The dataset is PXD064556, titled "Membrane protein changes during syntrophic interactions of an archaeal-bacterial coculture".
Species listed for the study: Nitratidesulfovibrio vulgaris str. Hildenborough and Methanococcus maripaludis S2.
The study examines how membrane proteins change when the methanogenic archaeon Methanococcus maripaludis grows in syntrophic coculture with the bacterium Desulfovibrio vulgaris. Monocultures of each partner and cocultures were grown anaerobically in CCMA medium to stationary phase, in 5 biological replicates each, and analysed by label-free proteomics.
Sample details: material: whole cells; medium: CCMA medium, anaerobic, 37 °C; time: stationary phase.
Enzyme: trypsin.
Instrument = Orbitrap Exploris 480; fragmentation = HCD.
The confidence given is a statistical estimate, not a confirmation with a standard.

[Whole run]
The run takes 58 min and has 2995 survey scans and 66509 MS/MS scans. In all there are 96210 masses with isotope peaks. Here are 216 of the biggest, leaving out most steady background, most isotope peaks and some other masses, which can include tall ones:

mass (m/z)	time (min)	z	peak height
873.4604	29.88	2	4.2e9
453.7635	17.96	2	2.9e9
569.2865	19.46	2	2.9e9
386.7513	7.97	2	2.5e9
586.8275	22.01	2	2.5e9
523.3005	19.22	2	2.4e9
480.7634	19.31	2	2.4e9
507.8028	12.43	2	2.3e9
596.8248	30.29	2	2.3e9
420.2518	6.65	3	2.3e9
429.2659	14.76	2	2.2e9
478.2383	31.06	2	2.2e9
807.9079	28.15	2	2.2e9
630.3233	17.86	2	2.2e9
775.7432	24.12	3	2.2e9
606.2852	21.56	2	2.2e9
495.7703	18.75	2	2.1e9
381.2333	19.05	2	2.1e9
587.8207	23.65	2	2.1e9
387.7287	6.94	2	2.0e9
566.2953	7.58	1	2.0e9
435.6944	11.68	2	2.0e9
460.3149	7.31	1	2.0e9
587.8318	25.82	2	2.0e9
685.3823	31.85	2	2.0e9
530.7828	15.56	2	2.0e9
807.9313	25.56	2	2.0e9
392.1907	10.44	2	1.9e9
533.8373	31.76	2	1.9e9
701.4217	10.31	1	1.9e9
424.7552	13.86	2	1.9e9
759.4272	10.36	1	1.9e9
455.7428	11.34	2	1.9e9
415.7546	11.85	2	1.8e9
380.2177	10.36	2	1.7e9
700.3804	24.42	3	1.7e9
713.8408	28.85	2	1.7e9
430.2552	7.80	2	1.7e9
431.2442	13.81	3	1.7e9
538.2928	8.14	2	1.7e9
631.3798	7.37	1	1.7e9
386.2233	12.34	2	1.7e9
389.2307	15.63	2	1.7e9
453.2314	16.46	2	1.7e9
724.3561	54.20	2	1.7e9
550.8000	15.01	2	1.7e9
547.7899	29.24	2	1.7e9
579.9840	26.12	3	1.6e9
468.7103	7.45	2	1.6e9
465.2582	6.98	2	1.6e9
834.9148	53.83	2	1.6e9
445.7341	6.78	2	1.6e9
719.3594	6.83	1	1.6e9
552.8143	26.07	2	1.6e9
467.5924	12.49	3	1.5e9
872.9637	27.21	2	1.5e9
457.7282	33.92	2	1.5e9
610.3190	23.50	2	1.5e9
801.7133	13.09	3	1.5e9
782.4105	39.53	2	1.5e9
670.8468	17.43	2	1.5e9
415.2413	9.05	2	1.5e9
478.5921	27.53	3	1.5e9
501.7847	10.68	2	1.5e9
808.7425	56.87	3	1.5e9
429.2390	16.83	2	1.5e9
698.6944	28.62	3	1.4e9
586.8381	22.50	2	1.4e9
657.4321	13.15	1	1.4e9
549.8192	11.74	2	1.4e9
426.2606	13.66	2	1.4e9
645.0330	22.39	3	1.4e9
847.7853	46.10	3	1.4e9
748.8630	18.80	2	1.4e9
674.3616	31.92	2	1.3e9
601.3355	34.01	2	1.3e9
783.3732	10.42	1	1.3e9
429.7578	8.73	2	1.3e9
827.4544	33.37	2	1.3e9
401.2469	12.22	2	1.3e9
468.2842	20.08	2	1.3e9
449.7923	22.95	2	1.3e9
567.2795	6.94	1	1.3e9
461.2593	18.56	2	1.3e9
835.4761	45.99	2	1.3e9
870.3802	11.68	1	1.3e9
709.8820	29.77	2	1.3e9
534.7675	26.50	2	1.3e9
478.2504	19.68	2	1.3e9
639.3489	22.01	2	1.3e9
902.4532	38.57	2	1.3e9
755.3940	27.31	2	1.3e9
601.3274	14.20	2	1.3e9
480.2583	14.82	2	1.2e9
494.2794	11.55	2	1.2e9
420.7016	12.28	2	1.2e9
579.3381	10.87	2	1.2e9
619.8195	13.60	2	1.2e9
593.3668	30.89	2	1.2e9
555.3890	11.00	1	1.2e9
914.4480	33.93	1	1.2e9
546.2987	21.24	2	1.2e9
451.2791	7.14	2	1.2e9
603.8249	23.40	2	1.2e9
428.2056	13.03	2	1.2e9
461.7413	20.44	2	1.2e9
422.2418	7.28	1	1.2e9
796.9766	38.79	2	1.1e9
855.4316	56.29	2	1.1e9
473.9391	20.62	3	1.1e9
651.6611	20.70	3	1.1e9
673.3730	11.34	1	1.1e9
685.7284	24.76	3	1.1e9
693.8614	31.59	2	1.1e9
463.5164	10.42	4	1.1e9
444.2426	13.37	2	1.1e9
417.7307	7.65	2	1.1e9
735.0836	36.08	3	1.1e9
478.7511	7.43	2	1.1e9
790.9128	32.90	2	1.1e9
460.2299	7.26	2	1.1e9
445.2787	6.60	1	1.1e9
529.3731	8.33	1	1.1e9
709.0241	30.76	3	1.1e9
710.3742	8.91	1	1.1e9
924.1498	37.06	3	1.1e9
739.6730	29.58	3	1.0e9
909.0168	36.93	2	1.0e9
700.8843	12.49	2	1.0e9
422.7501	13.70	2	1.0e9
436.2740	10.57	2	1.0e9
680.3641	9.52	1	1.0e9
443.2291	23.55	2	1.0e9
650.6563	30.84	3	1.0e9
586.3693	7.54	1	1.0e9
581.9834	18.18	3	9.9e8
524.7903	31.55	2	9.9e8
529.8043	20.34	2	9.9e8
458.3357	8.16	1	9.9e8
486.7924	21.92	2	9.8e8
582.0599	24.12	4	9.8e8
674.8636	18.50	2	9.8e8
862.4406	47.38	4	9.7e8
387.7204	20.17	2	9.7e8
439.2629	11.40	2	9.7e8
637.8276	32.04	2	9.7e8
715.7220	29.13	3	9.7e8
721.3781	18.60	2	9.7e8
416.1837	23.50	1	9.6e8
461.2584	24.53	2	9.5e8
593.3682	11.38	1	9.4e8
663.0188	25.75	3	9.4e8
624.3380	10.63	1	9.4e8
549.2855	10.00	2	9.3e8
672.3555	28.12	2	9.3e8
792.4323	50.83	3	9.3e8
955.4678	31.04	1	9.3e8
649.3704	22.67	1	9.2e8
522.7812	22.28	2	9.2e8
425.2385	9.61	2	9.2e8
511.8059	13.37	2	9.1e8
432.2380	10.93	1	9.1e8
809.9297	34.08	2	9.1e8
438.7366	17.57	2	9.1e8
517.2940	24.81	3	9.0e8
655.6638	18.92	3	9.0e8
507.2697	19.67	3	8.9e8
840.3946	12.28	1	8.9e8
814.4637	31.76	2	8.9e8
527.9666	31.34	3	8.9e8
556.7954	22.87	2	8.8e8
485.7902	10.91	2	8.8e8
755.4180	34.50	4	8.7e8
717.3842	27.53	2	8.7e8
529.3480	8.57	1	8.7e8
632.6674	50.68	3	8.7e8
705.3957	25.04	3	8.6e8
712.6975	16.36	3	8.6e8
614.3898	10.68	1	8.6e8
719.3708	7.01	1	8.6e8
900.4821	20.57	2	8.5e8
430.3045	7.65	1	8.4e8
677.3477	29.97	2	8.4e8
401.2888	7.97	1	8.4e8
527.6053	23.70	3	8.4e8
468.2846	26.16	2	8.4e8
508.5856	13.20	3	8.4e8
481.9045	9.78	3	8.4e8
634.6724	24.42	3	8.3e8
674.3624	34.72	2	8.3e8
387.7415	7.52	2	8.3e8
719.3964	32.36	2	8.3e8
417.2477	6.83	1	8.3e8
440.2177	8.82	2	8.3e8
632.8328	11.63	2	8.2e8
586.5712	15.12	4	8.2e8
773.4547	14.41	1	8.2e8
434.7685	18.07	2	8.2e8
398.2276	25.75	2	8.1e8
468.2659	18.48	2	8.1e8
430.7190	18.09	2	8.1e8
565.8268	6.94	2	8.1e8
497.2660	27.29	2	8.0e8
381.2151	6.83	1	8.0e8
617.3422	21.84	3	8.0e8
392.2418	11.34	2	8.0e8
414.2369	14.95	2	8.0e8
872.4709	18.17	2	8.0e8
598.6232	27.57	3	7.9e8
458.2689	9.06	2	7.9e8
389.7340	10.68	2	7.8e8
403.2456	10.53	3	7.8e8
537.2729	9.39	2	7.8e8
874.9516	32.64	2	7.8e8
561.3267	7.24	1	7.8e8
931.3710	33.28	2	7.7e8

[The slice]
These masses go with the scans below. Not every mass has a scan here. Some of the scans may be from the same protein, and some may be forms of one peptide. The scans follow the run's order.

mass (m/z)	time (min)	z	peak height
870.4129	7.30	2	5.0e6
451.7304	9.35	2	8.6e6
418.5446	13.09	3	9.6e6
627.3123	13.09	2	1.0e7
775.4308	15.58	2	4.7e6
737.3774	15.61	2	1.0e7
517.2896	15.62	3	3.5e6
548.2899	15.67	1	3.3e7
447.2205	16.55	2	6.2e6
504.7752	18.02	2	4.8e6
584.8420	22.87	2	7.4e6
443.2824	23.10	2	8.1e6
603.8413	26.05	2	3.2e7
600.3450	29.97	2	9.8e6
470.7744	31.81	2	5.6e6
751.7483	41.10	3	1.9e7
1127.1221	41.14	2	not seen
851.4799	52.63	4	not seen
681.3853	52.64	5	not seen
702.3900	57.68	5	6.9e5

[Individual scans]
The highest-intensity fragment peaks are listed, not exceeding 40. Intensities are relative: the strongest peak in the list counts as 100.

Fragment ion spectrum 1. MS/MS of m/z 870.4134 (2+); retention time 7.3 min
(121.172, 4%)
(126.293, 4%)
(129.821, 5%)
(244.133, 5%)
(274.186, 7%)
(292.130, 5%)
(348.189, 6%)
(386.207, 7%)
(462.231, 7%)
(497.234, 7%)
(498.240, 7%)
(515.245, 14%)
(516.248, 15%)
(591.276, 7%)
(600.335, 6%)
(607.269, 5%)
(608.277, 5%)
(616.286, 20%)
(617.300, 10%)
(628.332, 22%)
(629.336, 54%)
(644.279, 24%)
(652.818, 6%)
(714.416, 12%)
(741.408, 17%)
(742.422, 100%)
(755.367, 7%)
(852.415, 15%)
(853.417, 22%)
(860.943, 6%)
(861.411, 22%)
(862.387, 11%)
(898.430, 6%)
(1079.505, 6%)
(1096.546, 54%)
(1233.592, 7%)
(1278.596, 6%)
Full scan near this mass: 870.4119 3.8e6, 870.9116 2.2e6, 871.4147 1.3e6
Best candidate: GSYQAHPTAHVENNSK
Assignment confidence: 0.90
From: Bacterial transferase hexapeptide repeat (MMP0350, Q6M0C1, Methanococcus maripaludis)
Matched peaks: 348.189 = y3 | 462.231 = y4 | 591.276 = y5 | 898.430 = y8 | 1096.546 = y10 | 1233.592 = y11 | 617.300 = y11++ | 652.818 = y12++ | 644.279 = b6 | 1278.596 = b12 | 1079.505 = y10-NH3 | 616.286 = a6 | 861.411 = parent-H2O++

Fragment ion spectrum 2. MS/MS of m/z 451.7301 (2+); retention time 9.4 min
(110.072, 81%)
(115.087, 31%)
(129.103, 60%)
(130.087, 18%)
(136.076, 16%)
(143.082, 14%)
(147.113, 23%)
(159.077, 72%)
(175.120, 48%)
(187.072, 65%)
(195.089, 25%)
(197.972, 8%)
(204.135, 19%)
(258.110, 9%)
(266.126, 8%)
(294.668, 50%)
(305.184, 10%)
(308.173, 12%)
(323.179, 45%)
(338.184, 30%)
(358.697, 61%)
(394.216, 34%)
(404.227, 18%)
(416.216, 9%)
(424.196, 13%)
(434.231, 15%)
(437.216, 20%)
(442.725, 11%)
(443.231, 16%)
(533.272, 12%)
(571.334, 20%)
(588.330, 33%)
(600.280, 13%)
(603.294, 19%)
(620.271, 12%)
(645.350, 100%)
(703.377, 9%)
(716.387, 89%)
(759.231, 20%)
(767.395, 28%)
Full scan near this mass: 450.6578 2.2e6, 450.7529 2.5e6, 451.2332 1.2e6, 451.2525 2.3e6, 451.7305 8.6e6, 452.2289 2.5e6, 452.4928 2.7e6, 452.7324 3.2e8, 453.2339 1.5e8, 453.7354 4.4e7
Best candidate: DAAGHIYR
Assignment confidence: 0.99
From: histidine kinase (DVU_0888, Q72DP1, Nitratidesulfovibrio vulgaris)
Matched peaks: 175.120 = y1 | 338.184 = y2 | 588.330 = y4 | 294.668 = y4++ | 645.350 = y5 | 323.179 = y5++ | 716.387 = y6 | 358.697 = y6++ | 394.216 = y7++ | 187.072 = b2 | 258.110 = b3 | 159.077 = a2 | 442.725 = parent-H2O++ | 115.087 = int(AA-CO) | 143.082 = int(AA) | 195.089 = int(GH) | 266.126 = int(AGH) | 308.173 = int(GHI) | 110.072 = immonium H | 136.076 = immonium Y

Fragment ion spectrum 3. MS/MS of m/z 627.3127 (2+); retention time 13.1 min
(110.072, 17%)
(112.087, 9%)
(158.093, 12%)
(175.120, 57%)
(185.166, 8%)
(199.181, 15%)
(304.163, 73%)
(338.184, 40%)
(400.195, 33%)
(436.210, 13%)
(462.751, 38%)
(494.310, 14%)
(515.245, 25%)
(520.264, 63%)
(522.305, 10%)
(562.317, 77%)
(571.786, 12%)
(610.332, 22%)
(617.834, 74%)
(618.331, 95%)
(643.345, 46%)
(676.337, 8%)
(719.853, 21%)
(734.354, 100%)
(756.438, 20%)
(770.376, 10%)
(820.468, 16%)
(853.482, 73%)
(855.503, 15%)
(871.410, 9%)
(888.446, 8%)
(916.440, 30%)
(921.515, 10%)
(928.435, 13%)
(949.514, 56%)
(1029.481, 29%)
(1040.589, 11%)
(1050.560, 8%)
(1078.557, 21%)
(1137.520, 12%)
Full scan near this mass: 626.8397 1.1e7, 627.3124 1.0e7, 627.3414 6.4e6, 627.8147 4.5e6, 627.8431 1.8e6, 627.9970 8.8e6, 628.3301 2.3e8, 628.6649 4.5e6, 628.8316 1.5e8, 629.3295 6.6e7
Best candidate: VDDSLRTEYR
Assignment confidence: 0.90
From: HD domain protein (DVU_2068, Q72AC9, Nitratidesulfovibrio vulgaris)
Matched peaks: 175.120 = y1 | 338.184 = y2 | 462.751 = y7++ | 520.264 = y8++ | 916.440 = b8 | 158.093 = y1-NH3 | 1137.520 = y9-NH3 | 770.376 = b7-NH3 | 888.446 = a8 | 112.087 = immonium R-NH3
Apparently also in the isolation window: ENRPIPIEER (2+, m/z 626.84): 304.163 = y2 | 400.195 = b3 | 610.332 = b5 | 643.345 = y5 | 820.468 = b7 | 853.482 = y7 | 949.514 = b8 | 1078.557 = b9

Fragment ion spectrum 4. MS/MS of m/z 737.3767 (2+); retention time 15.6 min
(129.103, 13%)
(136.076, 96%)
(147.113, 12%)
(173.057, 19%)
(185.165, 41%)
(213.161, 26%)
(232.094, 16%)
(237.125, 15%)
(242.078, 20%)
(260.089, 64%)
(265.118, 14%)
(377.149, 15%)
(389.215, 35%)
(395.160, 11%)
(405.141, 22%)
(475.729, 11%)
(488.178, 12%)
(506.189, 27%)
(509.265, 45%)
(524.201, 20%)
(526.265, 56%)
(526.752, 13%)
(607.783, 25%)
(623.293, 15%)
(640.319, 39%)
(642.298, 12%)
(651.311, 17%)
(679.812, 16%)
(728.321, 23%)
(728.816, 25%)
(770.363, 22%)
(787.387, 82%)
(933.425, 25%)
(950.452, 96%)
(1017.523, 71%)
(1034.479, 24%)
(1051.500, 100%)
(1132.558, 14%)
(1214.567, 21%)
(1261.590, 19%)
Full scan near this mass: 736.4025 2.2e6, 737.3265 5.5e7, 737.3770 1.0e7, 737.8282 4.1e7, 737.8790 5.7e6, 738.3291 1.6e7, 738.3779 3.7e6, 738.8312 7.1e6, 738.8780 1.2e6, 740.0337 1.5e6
Best candidate: LVEDPGSSTEQIAK
Assignment confidence: 0.90
From: HD domain protein (DVU_2068, Q72AC9, Nitratidesulfovibrio vulgaris)
Matched peaks: 147.113 = y1 | 1017.523 = y10 | 509.265 = y10++ | 1132.558 = y11 | 1261.590 = y12 | 213.161 = b2 | 129.103 = y1-H2O | 185.165 = a2
Apparently also in the isolation window: DGSYTYFNHNQK (2+, m/z 737.33): 173.057 = b2 | 260.089 = b3 | 389.215 = y3 | 524.201 = b5 | 640.319 = y5 | 787.387 = y6 | 950.452 = y7 | 1051.500 = y8 | 1214.567 = y9

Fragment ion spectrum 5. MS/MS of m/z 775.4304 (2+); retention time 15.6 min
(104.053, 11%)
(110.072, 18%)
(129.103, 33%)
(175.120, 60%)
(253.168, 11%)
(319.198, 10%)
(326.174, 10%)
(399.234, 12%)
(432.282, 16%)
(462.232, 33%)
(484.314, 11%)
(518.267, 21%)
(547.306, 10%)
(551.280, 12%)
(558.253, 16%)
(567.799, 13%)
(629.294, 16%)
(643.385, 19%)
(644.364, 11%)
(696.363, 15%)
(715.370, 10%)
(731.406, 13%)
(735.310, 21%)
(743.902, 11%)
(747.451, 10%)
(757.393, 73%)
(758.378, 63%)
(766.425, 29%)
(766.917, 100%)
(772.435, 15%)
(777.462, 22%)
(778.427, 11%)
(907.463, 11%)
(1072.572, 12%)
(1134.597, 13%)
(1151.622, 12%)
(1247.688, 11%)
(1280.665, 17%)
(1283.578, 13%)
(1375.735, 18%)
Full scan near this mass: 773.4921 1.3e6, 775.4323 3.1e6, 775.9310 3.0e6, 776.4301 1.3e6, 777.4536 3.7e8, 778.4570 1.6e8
Best candidate: LREHLEEQVLQR
Assignment confidence: 0.99
From: histidine kinase (DVU_0888, Q72DP1, Nitratidesulfovibrio vulgaris)
Matched peaks: 175.120 = y1 | 643.385 = y5 | 772.435 = y6 | 1151.622 = y9 | 1280.665 = y10 | 399.234 = b3 | 778.427 = b6 | 907.463 = b7 | 518.267 = b8++ | 1134.597 = b9 | 567.799 = b9++ | 1247.688 = b10 | 1375.735 = b11 | 253.168 = b2-NH3 | 766.425 = parent-H2O++ | 766.917 = parent-NH3++ | 110.072 = immonium H

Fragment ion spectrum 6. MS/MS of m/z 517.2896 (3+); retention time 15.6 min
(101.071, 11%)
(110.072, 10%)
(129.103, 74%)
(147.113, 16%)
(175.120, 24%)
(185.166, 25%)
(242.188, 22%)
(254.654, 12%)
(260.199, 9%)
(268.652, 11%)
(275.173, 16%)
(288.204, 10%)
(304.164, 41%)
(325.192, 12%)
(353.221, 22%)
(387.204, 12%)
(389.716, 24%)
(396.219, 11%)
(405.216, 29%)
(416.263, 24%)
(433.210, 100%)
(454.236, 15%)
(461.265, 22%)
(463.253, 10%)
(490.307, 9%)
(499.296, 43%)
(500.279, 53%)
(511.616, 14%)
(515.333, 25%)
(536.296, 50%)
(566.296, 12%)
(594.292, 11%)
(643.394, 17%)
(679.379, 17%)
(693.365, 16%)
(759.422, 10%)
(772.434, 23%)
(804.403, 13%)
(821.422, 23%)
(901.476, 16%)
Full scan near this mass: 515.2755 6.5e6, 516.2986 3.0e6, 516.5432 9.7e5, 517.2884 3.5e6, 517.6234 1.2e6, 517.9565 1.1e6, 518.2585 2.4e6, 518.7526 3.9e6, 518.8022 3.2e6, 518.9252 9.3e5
The same neutral mass as scan 5, at another charge and at about the same time. Shared peaks include that scan's y1, y5 and y6.
Best candidate: LREHLEEQVLQR
Assignment confidence: 0.99
From: histidine kinase (DVU_0888, Q72DP1, Nitratidesulfovibrio vulgaris)
Matched peaks: 175.120 = y1 | 416.263 = y3 | 515.333 = y4 | 643.394 = y5 | 772.434 = y6 | 901.476 = y7 | 536.296 = b4 | 268.652 = b4++ | 325.192 = b5++ | 389.716 = b6++ | 454.236 = b7++ | 511.616 = parent-NH3+++ | 101.071 = immonium Q | 110.072 = immonium H
Apparently also in the isolation window: VIQVMTSGAK (2+, m/z 517.29): 147.113 = y1 | 275.173 = y3 | 463.253 = y5 | 594.292 = y6 | 693.365 = y7 | 821.422 = y8

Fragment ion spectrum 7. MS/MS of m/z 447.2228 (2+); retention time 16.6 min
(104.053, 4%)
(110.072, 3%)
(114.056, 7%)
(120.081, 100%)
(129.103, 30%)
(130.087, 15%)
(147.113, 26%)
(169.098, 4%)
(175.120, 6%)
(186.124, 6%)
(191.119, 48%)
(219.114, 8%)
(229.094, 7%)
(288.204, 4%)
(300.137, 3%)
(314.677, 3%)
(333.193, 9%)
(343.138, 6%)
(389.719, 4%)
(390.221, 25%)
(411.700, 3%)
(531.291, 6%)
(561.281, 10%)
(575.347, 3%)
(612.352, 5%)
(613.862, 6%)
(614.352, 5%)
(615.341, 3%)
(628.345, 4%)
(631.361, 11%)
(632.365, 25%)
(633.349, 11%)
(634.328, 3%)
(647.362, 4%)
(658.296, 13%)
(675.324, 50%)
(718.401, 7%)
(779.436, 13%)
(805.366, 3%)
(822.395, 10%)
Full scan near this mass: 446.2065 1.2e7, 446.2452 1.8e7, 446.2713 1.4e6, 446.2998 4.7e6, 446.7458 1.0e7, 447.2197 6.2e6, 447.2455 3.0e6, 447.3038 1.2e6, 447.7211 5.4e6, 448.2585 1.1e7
Best candidate: AFNNNWK
Assignment confidence: 0.90
From: Bacterial transferase hexapeptide repeat (MMP0350, Q6M0C1, Methanococcus maripaludis)
Matched peaks: 147.113 = y1 | 333.193 = y2 | 561.281 = y4 | 675.324 = y5 | 822.395 = y6 | 411.700 = y6++ | 219.114 = b2 | 129.103 = y1-H2O | 130.087 = y1-NH3 | 658.296 = y5-NH3 | 805.366 = y6-NH3 | 191.119 = a2 | 229.094 = int(NN) | 343.138 = int(NNN) | 120.081 = immonium F

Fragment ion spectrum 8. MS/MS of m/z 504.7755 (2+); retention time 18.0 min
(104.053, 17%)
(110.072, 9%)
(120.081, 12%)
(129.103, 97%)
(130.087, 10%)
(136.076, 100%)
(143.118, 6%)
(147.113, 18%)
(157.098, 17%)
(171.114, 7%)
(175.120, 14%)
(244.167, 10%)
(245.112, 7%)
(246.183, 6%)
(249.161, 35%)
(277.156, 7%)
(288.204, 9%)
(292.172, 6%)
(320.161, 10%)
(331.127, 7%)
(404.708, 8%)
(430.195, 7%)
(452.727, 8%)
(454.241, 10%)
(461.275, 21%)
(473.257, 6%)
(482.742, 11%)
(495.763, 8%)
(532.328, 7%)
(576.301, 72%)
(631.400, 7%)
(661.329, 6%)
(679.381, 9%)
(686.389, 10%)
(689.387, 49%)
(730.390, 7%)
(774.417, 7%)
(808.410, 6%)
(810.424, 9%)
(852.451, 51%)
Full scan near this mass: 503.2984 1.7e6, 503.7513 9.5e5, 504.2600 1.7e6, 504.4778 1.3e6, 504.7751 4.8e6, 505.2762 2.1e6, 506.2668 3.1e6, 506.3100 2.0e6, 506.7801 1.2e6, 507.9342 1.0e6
Best candidate: GVYIDTNVK
Assignment confidence: 0.99
From: Bacterial transferase hexapeptide repeat (MMP0350, Q6M0C1, Methanococcus maripaludis)
Matched peaks: 147.113 = y1 | 246.183 = y2 | 461.275 = y4 | 576.301 = y5 | 689.387 = y6 | 852.451 = y7 | 157.098 = b2 | 320.161 = b3 | 130.087 = y1-NH3 | 129.103 = a2 | 249.161 = int(YI-CO) | 277.156 = int(YI) | 331.127 = int(DTN) | 430.195 = int(DTNV) | 136.076 = immonium Y

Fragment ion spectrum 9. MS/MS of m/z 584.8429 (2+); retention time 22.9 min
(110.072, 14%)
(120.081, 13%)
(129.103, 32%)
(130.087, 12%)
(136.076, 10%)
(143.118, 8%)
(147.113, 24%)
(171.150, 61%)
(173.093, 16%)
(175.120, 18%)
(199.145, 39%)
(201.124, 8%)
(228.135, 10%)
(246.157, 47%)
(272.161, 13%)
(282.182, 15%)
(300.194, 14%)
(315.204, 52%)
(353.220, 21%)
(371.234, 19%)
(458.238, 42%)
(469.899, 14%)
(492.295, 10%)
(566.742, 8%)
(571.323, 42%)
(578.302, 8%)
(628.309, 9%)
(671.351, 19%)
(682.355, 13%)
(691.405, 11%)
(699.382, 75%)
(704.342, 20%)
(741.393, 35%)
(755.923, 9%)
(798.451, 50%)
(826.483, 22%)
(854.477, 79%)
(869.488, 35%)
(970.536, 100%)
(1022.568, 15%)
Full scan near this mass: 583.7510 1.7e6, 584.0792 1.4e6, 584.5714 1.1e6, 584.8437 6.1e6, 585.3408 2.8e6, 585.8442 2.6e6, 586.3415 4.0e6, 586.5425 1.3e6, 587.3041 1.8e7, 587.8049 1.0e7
Best candidate: VVTAVQLPDAR
Assignment confidence: 0.99
From: HD domain protein (DVU_2068, Q72AC9, Nitratidesulfovibrio vulgaris)
Matched peaks: 175.120 = y1 | 246.157 = y2 | 458.238 = y4 | 571.323 = y5 | 699.382 = y6 | 798.451 = y7 | 869.488 = y8 | 970.536 = y9 | 199.145 = b2 | 300.194 = b3 | 371.234 = b4 | 682.355 = y6-NH3 | 282.182 = b3-H2O | 353.220 = b4-H2O | 171.150 = a2 | 173.093 = int(TA) | 201.124 = int(VT) | 228.135 = int(VQ) | 272.161 = int(VTA)

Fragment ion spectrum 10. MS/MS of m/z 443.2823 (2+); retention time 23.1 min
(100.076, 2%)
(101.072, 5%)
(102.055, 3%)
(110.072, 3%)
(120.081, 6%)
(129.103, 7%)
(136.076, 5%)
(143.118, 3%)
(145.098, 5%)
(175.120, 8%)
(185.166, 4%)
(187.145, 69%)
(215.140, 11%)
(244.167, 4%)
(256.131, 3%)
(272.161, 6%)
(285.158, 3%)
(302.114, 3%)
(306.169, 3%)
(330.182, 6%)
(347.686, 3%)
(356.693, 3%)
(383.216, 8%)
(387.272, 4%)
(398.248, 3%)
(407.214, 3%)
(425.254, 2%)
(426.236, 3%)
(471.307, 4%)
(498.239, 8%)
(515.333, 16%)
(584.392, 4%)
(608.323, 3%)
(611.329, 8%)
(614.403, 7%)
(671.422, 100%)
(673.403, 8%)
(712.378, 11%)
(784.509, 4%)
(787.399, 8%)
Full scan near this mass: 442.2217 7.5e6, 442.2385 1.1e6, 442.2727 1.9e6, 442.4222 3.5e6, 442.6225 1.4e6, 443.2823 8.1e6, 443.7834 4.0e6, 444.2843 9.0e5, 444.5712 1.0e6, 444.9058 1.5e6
Best candidate: TLGVQLVR
Assignment confidence: 0.99
From: histidine kinase (DVU_0888, Q72DP1, Nitratidesulfovibrio vulgaris)
Matched peaks: 175.120 = y1 | 387.272 = y3 | 515.333 = y4 | 614.403 = y5 | 671.422 = y6 | 784.509 = y7 | 215.140 = b2 | 272.161 = b3 | 187.145 = a2 | 244.167 = a3 | 285.158 = int(GVQ) | 101.072 = immonium Q

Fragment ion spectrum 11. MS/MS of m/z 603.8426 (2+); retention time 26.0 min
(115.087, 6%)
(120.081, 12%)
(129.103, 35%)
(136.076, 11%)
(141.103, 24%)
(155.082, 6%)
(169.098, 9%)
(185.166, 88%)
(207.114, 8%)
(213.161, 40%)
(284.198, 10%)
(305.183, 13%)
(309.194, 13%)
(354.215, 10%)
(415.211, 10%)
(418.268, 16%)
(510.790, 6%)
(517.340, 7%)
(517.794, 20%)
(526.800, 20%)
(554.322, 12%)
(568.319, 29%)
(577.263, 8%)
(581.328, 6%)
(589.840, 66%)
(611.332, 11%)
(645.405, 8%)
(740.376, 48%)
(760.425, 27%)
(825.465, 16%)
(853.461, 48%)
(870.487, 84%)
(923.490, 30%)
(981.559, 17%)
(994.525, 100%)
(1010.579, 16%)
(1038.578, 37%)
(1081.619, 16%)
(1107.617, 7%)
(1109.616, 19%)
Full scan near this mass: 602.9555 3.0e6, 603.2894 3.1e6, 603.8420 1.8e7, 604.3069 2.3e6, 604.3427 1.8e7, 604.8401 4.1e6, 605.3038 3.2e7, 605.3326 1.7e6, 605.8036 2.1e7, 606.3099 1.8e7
Best candidate: VIAYDQVLSAK
Assignment confidence: 0.99
From: HD domain protein (DVU_2068, Q72AC9, Nitratidesulfovibrio vulgaris)
Matched peaks: 305.183 = y3 | 418.268 = y4 | 517.340 = y5 | 760.425 = y7 | 923.490 = y8 | 994.525 = y9 | 1107.617 = y10 | 213.161 = b2 | 284.198 = b3 | 129.103 = y1-H2O | 185.166 = a2 | 136.076 = immonium Y

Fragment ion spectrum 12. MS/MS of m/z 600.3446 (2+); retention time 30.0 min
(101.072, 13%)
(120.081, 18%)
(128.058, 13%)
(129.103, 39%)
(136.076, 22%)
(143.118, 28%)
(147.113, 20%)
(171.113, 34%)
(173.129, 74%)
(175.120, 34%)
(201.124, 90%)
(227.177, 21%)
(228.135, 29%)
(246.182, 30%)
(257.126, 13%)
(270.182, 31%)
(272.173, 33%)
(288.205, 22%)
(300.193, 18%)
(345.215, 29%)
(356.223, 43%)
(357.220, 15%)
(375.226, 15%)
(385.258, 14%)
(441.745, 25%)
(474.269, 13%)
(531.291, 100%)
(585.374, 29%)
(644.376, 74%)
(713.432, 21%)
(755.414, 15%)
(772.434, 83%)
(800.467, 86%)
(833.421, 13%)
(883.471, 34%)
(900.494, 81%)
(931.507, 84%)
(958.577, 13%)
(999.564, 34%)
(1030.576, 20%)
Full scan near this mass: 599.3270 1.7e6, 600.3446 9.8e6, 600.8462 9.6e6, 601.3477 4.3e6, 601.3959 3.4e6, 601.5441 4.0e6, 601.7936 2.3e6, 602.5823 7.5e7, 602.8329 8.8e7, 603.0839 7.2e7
Best candidate: SLVQQLGGELR
Assignment confidence: 0.99
From: histidine kinase (DVU_0888, Q72DP1, Nitratidesulfovibrio vulgaris)
Matched peaks: 175.120 = y1 | 288.205 = y2 | 474.269 = y4 | 531.291 = y5 | 644.376 = y6 | 772.434 = y7 | 900.494 = y8 | 999.564 = y9 | 201.124 = b2 | 300.193 = b3 | 755.414 = y7-NH3 | 883.471 = y8-NH3 | 441.745 = y8-H2O++ | 173.129 = a2 | 143.118 = int(LG-CO) | 171.113 = int(LG) | 228.135 = int(VQ) | 257.126 = int(QQ) | 101.072 = immonium Q

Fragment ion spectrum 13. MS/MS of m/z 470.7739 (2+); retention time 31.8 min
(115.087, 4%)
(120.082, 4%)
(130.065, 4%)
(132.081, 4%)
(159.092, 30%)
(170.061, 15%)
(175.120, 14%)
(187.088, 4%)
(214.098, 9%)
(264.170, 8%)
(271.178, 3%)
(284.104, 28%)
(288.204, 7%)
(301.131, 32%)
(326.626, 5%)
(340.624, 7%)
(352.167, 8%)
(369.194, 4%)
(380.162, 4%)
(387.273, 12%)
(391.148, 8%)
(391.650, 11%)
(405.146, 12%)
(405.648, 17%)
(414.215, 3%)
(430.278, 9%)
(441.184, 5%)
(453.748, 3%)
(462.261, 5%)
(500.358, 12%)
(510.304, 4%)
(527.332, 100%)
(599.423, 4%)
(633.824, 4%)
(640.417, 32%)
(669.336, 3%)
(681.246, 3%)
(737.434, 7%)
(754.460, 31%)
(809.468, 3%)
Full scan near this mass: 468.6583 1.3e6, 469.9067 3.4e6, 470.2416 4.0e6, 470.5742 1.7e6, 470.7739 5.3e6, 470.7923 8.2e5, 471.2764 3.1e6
Best candidate: WNLPAALR
Assignment confidence: 0.99
From: HD domain protein (DVU_2068, Q72AC9, Nitratidesulfovibrio vulgaris)
Matched peaks: 175.120 = y1 | 288.204 = y2 | 430.278 = y4 | 527.332 = y5 | 264.170 = y5++ | 640.417 = y6 | 754.460 = y7 | 301.131 = b2 | 414.215 = b3 | 271.178 = y2-NH3 | 510.304 = y5-NH3 | 737.434 = y7-NH3 | 284.104 = b2-NH3 | 462.261 = parent-NH3++ | 159.092 = immonium W

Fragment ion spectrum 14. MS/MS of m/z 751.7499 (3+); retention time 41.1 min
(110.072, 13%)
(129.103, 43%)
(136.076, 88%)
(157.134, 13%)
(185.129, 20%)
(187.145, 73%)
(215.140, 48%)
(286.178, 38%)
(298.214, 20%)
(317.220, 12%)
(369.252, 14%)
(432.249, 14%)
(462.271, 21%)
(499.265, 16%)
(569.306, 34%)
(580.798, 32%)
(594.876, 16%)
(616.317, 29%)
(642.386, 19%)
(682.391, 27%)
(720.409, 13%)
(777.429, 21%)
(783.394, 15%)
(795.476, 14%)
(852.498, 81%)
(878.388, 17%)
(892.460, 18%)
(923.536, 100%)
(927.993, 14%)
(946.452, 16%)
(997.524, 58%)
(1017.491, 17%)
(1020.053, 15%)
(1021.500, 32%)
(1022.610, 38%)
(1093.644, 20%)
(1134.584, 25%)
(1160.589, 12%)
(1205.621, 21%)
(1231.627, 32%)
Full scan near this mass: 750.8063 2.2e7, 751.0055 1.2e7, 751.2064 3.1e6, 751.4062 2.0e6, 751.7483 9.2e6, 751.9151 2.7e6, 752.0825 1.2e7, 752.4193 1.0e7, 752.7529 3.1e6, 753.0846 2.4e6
Best candidate: TLALKDPEEYAVAGLLHDLGK
Assignment confidence: 0.99
From: HD domain protein (DVU_2068, Q72AC9, Nitratidesulfovibrio vulgaris)
Matched peaks: 317.220 = y3 | 432.249 = y4 | 569.306 = y5 | 682.391 = y6 | 795.476 = y7 | 852.498 = y8 | 923.536 = y9 | 462.271 = y9++ | 1022.610 = y10 | 1093.644 = y11 | 927.993 = y17++ | 1020.053 = y19++ | 215.140 = b2 | 286.178 = b3 | 642.386 = b6 | 997.524 = b9 | 499.265 = b9++ | 1160.589 = b10 | 580.798 = b10++ | 1231.627 = b11 | 616.317 = b11++ | 129.103 = y1-H2O | 187.145 = a2 | 110.072 = immonium H | 136.076 = immonium Y
Apparently also in the isolation window: ALLALEDGFVLEGR (2+, m/z 751.92): 185.129 = b2 | 298.214 = b3 | 369.252 = b4 | 720.409 = y6 | 777.429 = y7 | 892.460 = y8 | 1021.500 = y9 | 1134.584 = y10 | 1205.621 = y11

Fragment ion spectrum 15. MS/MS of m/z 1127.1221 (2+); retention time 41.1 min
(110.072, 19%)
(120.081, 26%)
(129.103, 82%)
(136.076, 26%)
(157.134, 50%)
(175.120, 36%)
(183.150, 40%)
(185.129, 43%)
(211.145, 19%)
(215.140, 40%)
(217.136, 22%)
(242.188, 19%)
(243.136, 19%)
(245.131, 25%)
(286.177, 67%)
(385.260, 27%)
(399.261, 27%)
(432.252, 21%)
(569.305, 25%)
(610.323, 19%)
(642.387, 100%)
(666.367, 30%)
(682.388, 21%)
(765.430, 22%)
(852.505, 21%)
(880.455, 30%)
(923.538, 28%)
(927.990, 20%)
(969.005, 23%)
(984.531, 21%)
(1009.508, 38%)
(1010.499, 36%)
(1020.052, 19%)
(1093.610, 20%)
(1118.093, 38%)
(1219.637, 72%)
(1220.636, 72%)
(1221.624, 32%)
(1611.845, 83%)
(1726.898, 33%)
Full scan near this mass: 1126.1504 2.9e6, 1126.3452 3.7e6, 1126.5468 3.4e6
The same neutral mass as scan 14, at another charge and at about the same time. The peaks in common include that scan's b6, y4, y5, y6, y8, y9, y17++ and y19++.
Best candidate: TLALKDPEEYAVAGLLHDLGK
Assignment confidence: 0.99
From: HD domain protein (DVU_2068, Q72AC9, Nitratidesulfovibrio vulgaris)
Matched peaks: 432.252 = y4 | 569.305 = y5 | 682.388 = y6 | 852.505 = y8 | 923.538 = y9 | 1611.845 = y15 | 1726.898 = y16 | 927.990 = y17++ | 984.531 = y18++ | 1020.052 = y19++ | 215.140 = b2 | 286.177 = b3 | 399.261 = b4 | 642.387 = b6 | 969.005 = b18++ | 129.103 = y1-H2O | 157.134 = int(LA-CO) | 185.129 = int(LA) | 242.188 = int(LK) | 110.072 = immonium H | 136.076 = immonium Y

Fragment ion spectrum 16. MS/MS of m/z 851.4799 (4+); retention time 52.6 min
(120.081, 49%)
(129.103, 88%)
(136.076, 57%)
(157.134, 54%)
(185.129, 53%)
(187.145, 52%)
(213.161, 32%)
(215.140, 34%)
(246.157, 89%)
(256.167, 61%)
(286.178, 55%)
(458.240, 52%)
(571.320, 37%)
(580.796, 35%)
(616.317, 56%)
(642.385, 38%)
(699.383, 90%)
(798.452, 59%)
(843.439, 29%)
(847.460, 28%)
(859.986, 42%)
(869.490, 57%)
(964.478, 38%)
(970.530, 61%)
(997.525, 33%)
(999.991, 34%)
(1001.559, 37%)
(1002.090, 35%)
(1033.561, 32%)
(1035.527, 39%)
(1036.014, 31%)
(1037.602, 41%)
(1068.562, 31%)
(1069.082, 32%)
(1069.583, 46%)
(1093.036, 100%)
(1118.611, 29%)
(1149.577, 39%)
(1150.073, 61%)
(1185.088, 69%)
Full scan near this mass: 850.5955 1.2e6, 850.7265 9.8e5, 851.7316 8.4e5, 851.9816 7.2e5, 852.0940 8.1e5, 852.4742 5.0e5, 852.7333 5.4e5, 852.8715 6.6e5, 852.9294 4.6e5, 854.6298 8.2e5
Relative to scan 15, the neutral mass is about 1149.66 Da heavier. Recurring here: that scan's b2, b3 and b6.
Best candidate: TLALKDPEEYAVAGLLHDLGKVVTAVQLPDAR
Assignment confidence: 0.99
From: HD domain protein (DVU_2068, Q72AC9, Nitratidesulfovibrio vulgaris)
Matched peaks: 246.157 = y2 | 458.240 = y4 | 571.320 = y5 | 699.383 = y6 | 798.452 = y7 | 869.490 = y8 | 970.530 = y9 | 859.986 = y16++ | 215.140 = b2 | 286.178 = b3 | 642.385 = b6 | 997.525 = b9 | 580.796 = b10++ | 616.317 = b11++ | 187.145 = a2 | 157.134 = int(LA-CO) | 185.129 = int(LA) | 136.076 = immonium Y

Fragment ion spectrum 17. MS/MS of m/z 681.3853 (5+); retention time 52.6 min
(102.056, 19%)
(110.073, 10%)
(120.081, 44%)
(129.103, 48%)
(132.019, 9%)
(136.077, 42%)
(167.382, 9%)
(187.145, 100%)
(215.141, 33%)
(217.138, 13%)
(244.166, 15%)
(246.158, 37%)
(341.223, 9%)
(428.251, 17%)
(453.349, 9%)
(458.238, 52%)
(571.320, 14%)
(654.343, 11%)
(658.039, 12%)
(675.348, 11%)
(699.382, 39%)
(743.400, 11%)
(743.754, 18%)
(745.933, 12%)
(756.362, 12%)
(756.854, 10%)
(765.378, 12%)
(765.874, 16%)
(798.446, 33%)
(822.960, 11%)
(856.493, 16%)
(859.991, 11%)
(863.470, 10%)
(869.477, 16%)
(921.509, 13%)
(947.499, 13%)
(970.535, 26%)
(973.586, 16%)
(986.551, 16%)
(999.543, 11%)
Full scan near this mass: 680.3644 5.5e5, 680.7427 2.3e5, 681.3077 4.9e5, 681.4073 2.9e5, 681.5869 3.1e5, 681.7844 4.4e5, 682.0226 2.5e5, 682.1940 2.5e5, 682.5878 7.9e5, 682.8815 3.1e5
The same neutral mass as scan 16, in a different charge state and at about the same time. Recurring here: scan 16's y2, y4, y5, y6, y7, y8, y9 and y16++.
Best candidate: TLALKDPEEYAVAGLLHDLGKVVTAVQLPDAR
Assignment confidence: 0.90
From: HD domain protein (DVU_2068, Q72AC9, Nitratidesulfovibrio vulgaris)
Matched peaks: 246.158 = y2 | 458.238 = y4 | 571.320 = y5 | 699.382 = y6 | 798.446 = y7 | 869.477 = y8 | 970.535 = y9 | 859.991 = y16++ | 215.141 = b2 | 187.145 = a2 | 428.251 = int(ALKD) | 102.056 = immonium E | 110.073 = immonium H | 136.077 = immonium Y

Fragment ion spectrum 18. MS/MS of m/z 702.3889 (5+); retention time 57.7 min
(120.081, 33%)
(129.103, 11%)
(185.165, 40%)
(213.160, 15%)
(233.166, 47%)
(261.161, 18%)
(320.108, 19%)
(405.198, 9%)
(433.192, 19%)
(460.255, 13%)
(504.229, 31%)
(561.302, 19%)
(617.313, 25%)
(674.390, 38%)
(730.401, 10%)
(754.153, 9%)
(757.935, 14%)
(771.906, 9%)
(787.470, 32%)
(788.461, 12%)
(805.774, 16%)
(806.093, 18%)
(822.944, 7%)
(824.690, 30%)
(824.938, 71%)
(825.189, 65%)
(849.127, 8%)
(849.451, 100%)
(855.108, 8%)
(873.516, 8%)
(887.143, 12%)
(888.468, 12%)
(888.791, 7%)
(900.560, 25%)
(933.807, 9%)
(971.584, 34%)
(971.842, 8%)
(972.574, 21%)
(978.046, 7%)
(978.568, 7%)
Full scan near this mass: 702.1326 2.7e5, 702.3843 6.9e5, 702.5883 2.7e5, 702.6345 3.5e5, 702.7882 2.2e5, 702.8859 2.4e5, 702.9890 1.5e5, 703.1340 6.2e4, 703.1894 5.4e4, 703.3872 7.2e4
Best candidate: no peptide assigned

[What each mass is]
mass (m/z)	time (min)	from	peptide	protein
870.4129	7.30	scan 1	GSYQAHPTAHVENNSK	Bacterial transferase hexapeptide repeat (Q6M0C1)
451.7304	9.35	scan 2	DAAGHIYR	histidine kinase (Q72DP1)
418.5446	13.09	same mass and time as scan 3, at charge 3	VDDSLRTEYR	HD domain protein (Q72AC9)
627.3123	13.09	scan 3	VDDSLRTEYR	HD domain protein (Q72AC9)
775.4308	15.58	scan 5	LREHLEEQVLQR	histidine kinase (Q72DP1)
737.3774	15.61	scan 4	LVEDPGSSTEQIAK	HD domain protein (Q72AC9)
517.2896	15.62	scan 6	LREHLEEQVLQR	histidine kinase (Q72DP1)
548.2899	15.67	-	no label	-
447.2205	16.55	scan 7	AFNNNWK	Bacterial transferase hexapeptide repeat (Q6M0C1)
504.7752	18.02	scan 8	GVYIDTNVK	Bacterial transferase hexapeptide repeat (Q6M0C1)
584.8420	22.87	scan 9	VVTAVQLPDAR	HD domain protein (Q72AC9)
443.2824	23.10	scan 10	TLGVQLVR	histidine kinase (Q72DP1)
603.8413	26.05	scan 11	VIAYDQVLSAK	HD domain protein (Q72AC9)
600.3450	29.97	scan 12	SLVQQLGGELR	histidine kinase (Q72DP1)
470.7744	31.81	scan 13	WNLPAALR	HD domain protein (Q72AC9)
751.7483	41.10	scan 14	TLALKDPEEYAVAGLLHDLGK	HD domain protein (Q72AC9)
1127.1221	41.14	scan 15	TLALKDPEEYAVAGLLHDLGK	HD domain protein (Q72AC9)
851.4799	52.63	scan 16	TLALKDPEEYAVAGLLHDLGKVVTAVQLPDAR	HD domain protein (Q72AC9)
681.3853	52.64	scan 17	TLALKDPEEYAVAGLLHDLGKVVTAVQLPDAR	HD domain protein (Q72AC9)
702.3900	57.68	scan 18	no label	-

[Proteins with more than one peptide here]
- Scans 1, 7 and 8: 3 peptides of Bacterial transferase hexapeptide repeat (MMP0350, Q6M0C1, Methanococcus maripaludis). These scans cover residues 2-17, 45-53 and 92-98 of its 196 residues.
- Scans 2, 5, 6, 10 and 12: 4 peptides of histidine kinase (DVU_0888, Q72DP1, Nitratidesulfovibrio vulgaris). These scans cover residues 199-210, 339-346 and 534-552 of its 570 residues.
- Scans 3, 4, 9, 11, 13, 14, 15, 16 and 17: 7 peptides of HD domain protein (DVU_2068, Q72AC9, Nitratidesulfovibrio vulgaris). These scans cover residues 2-11, 33-57, 125-156 and 193-200 of its 280 residues.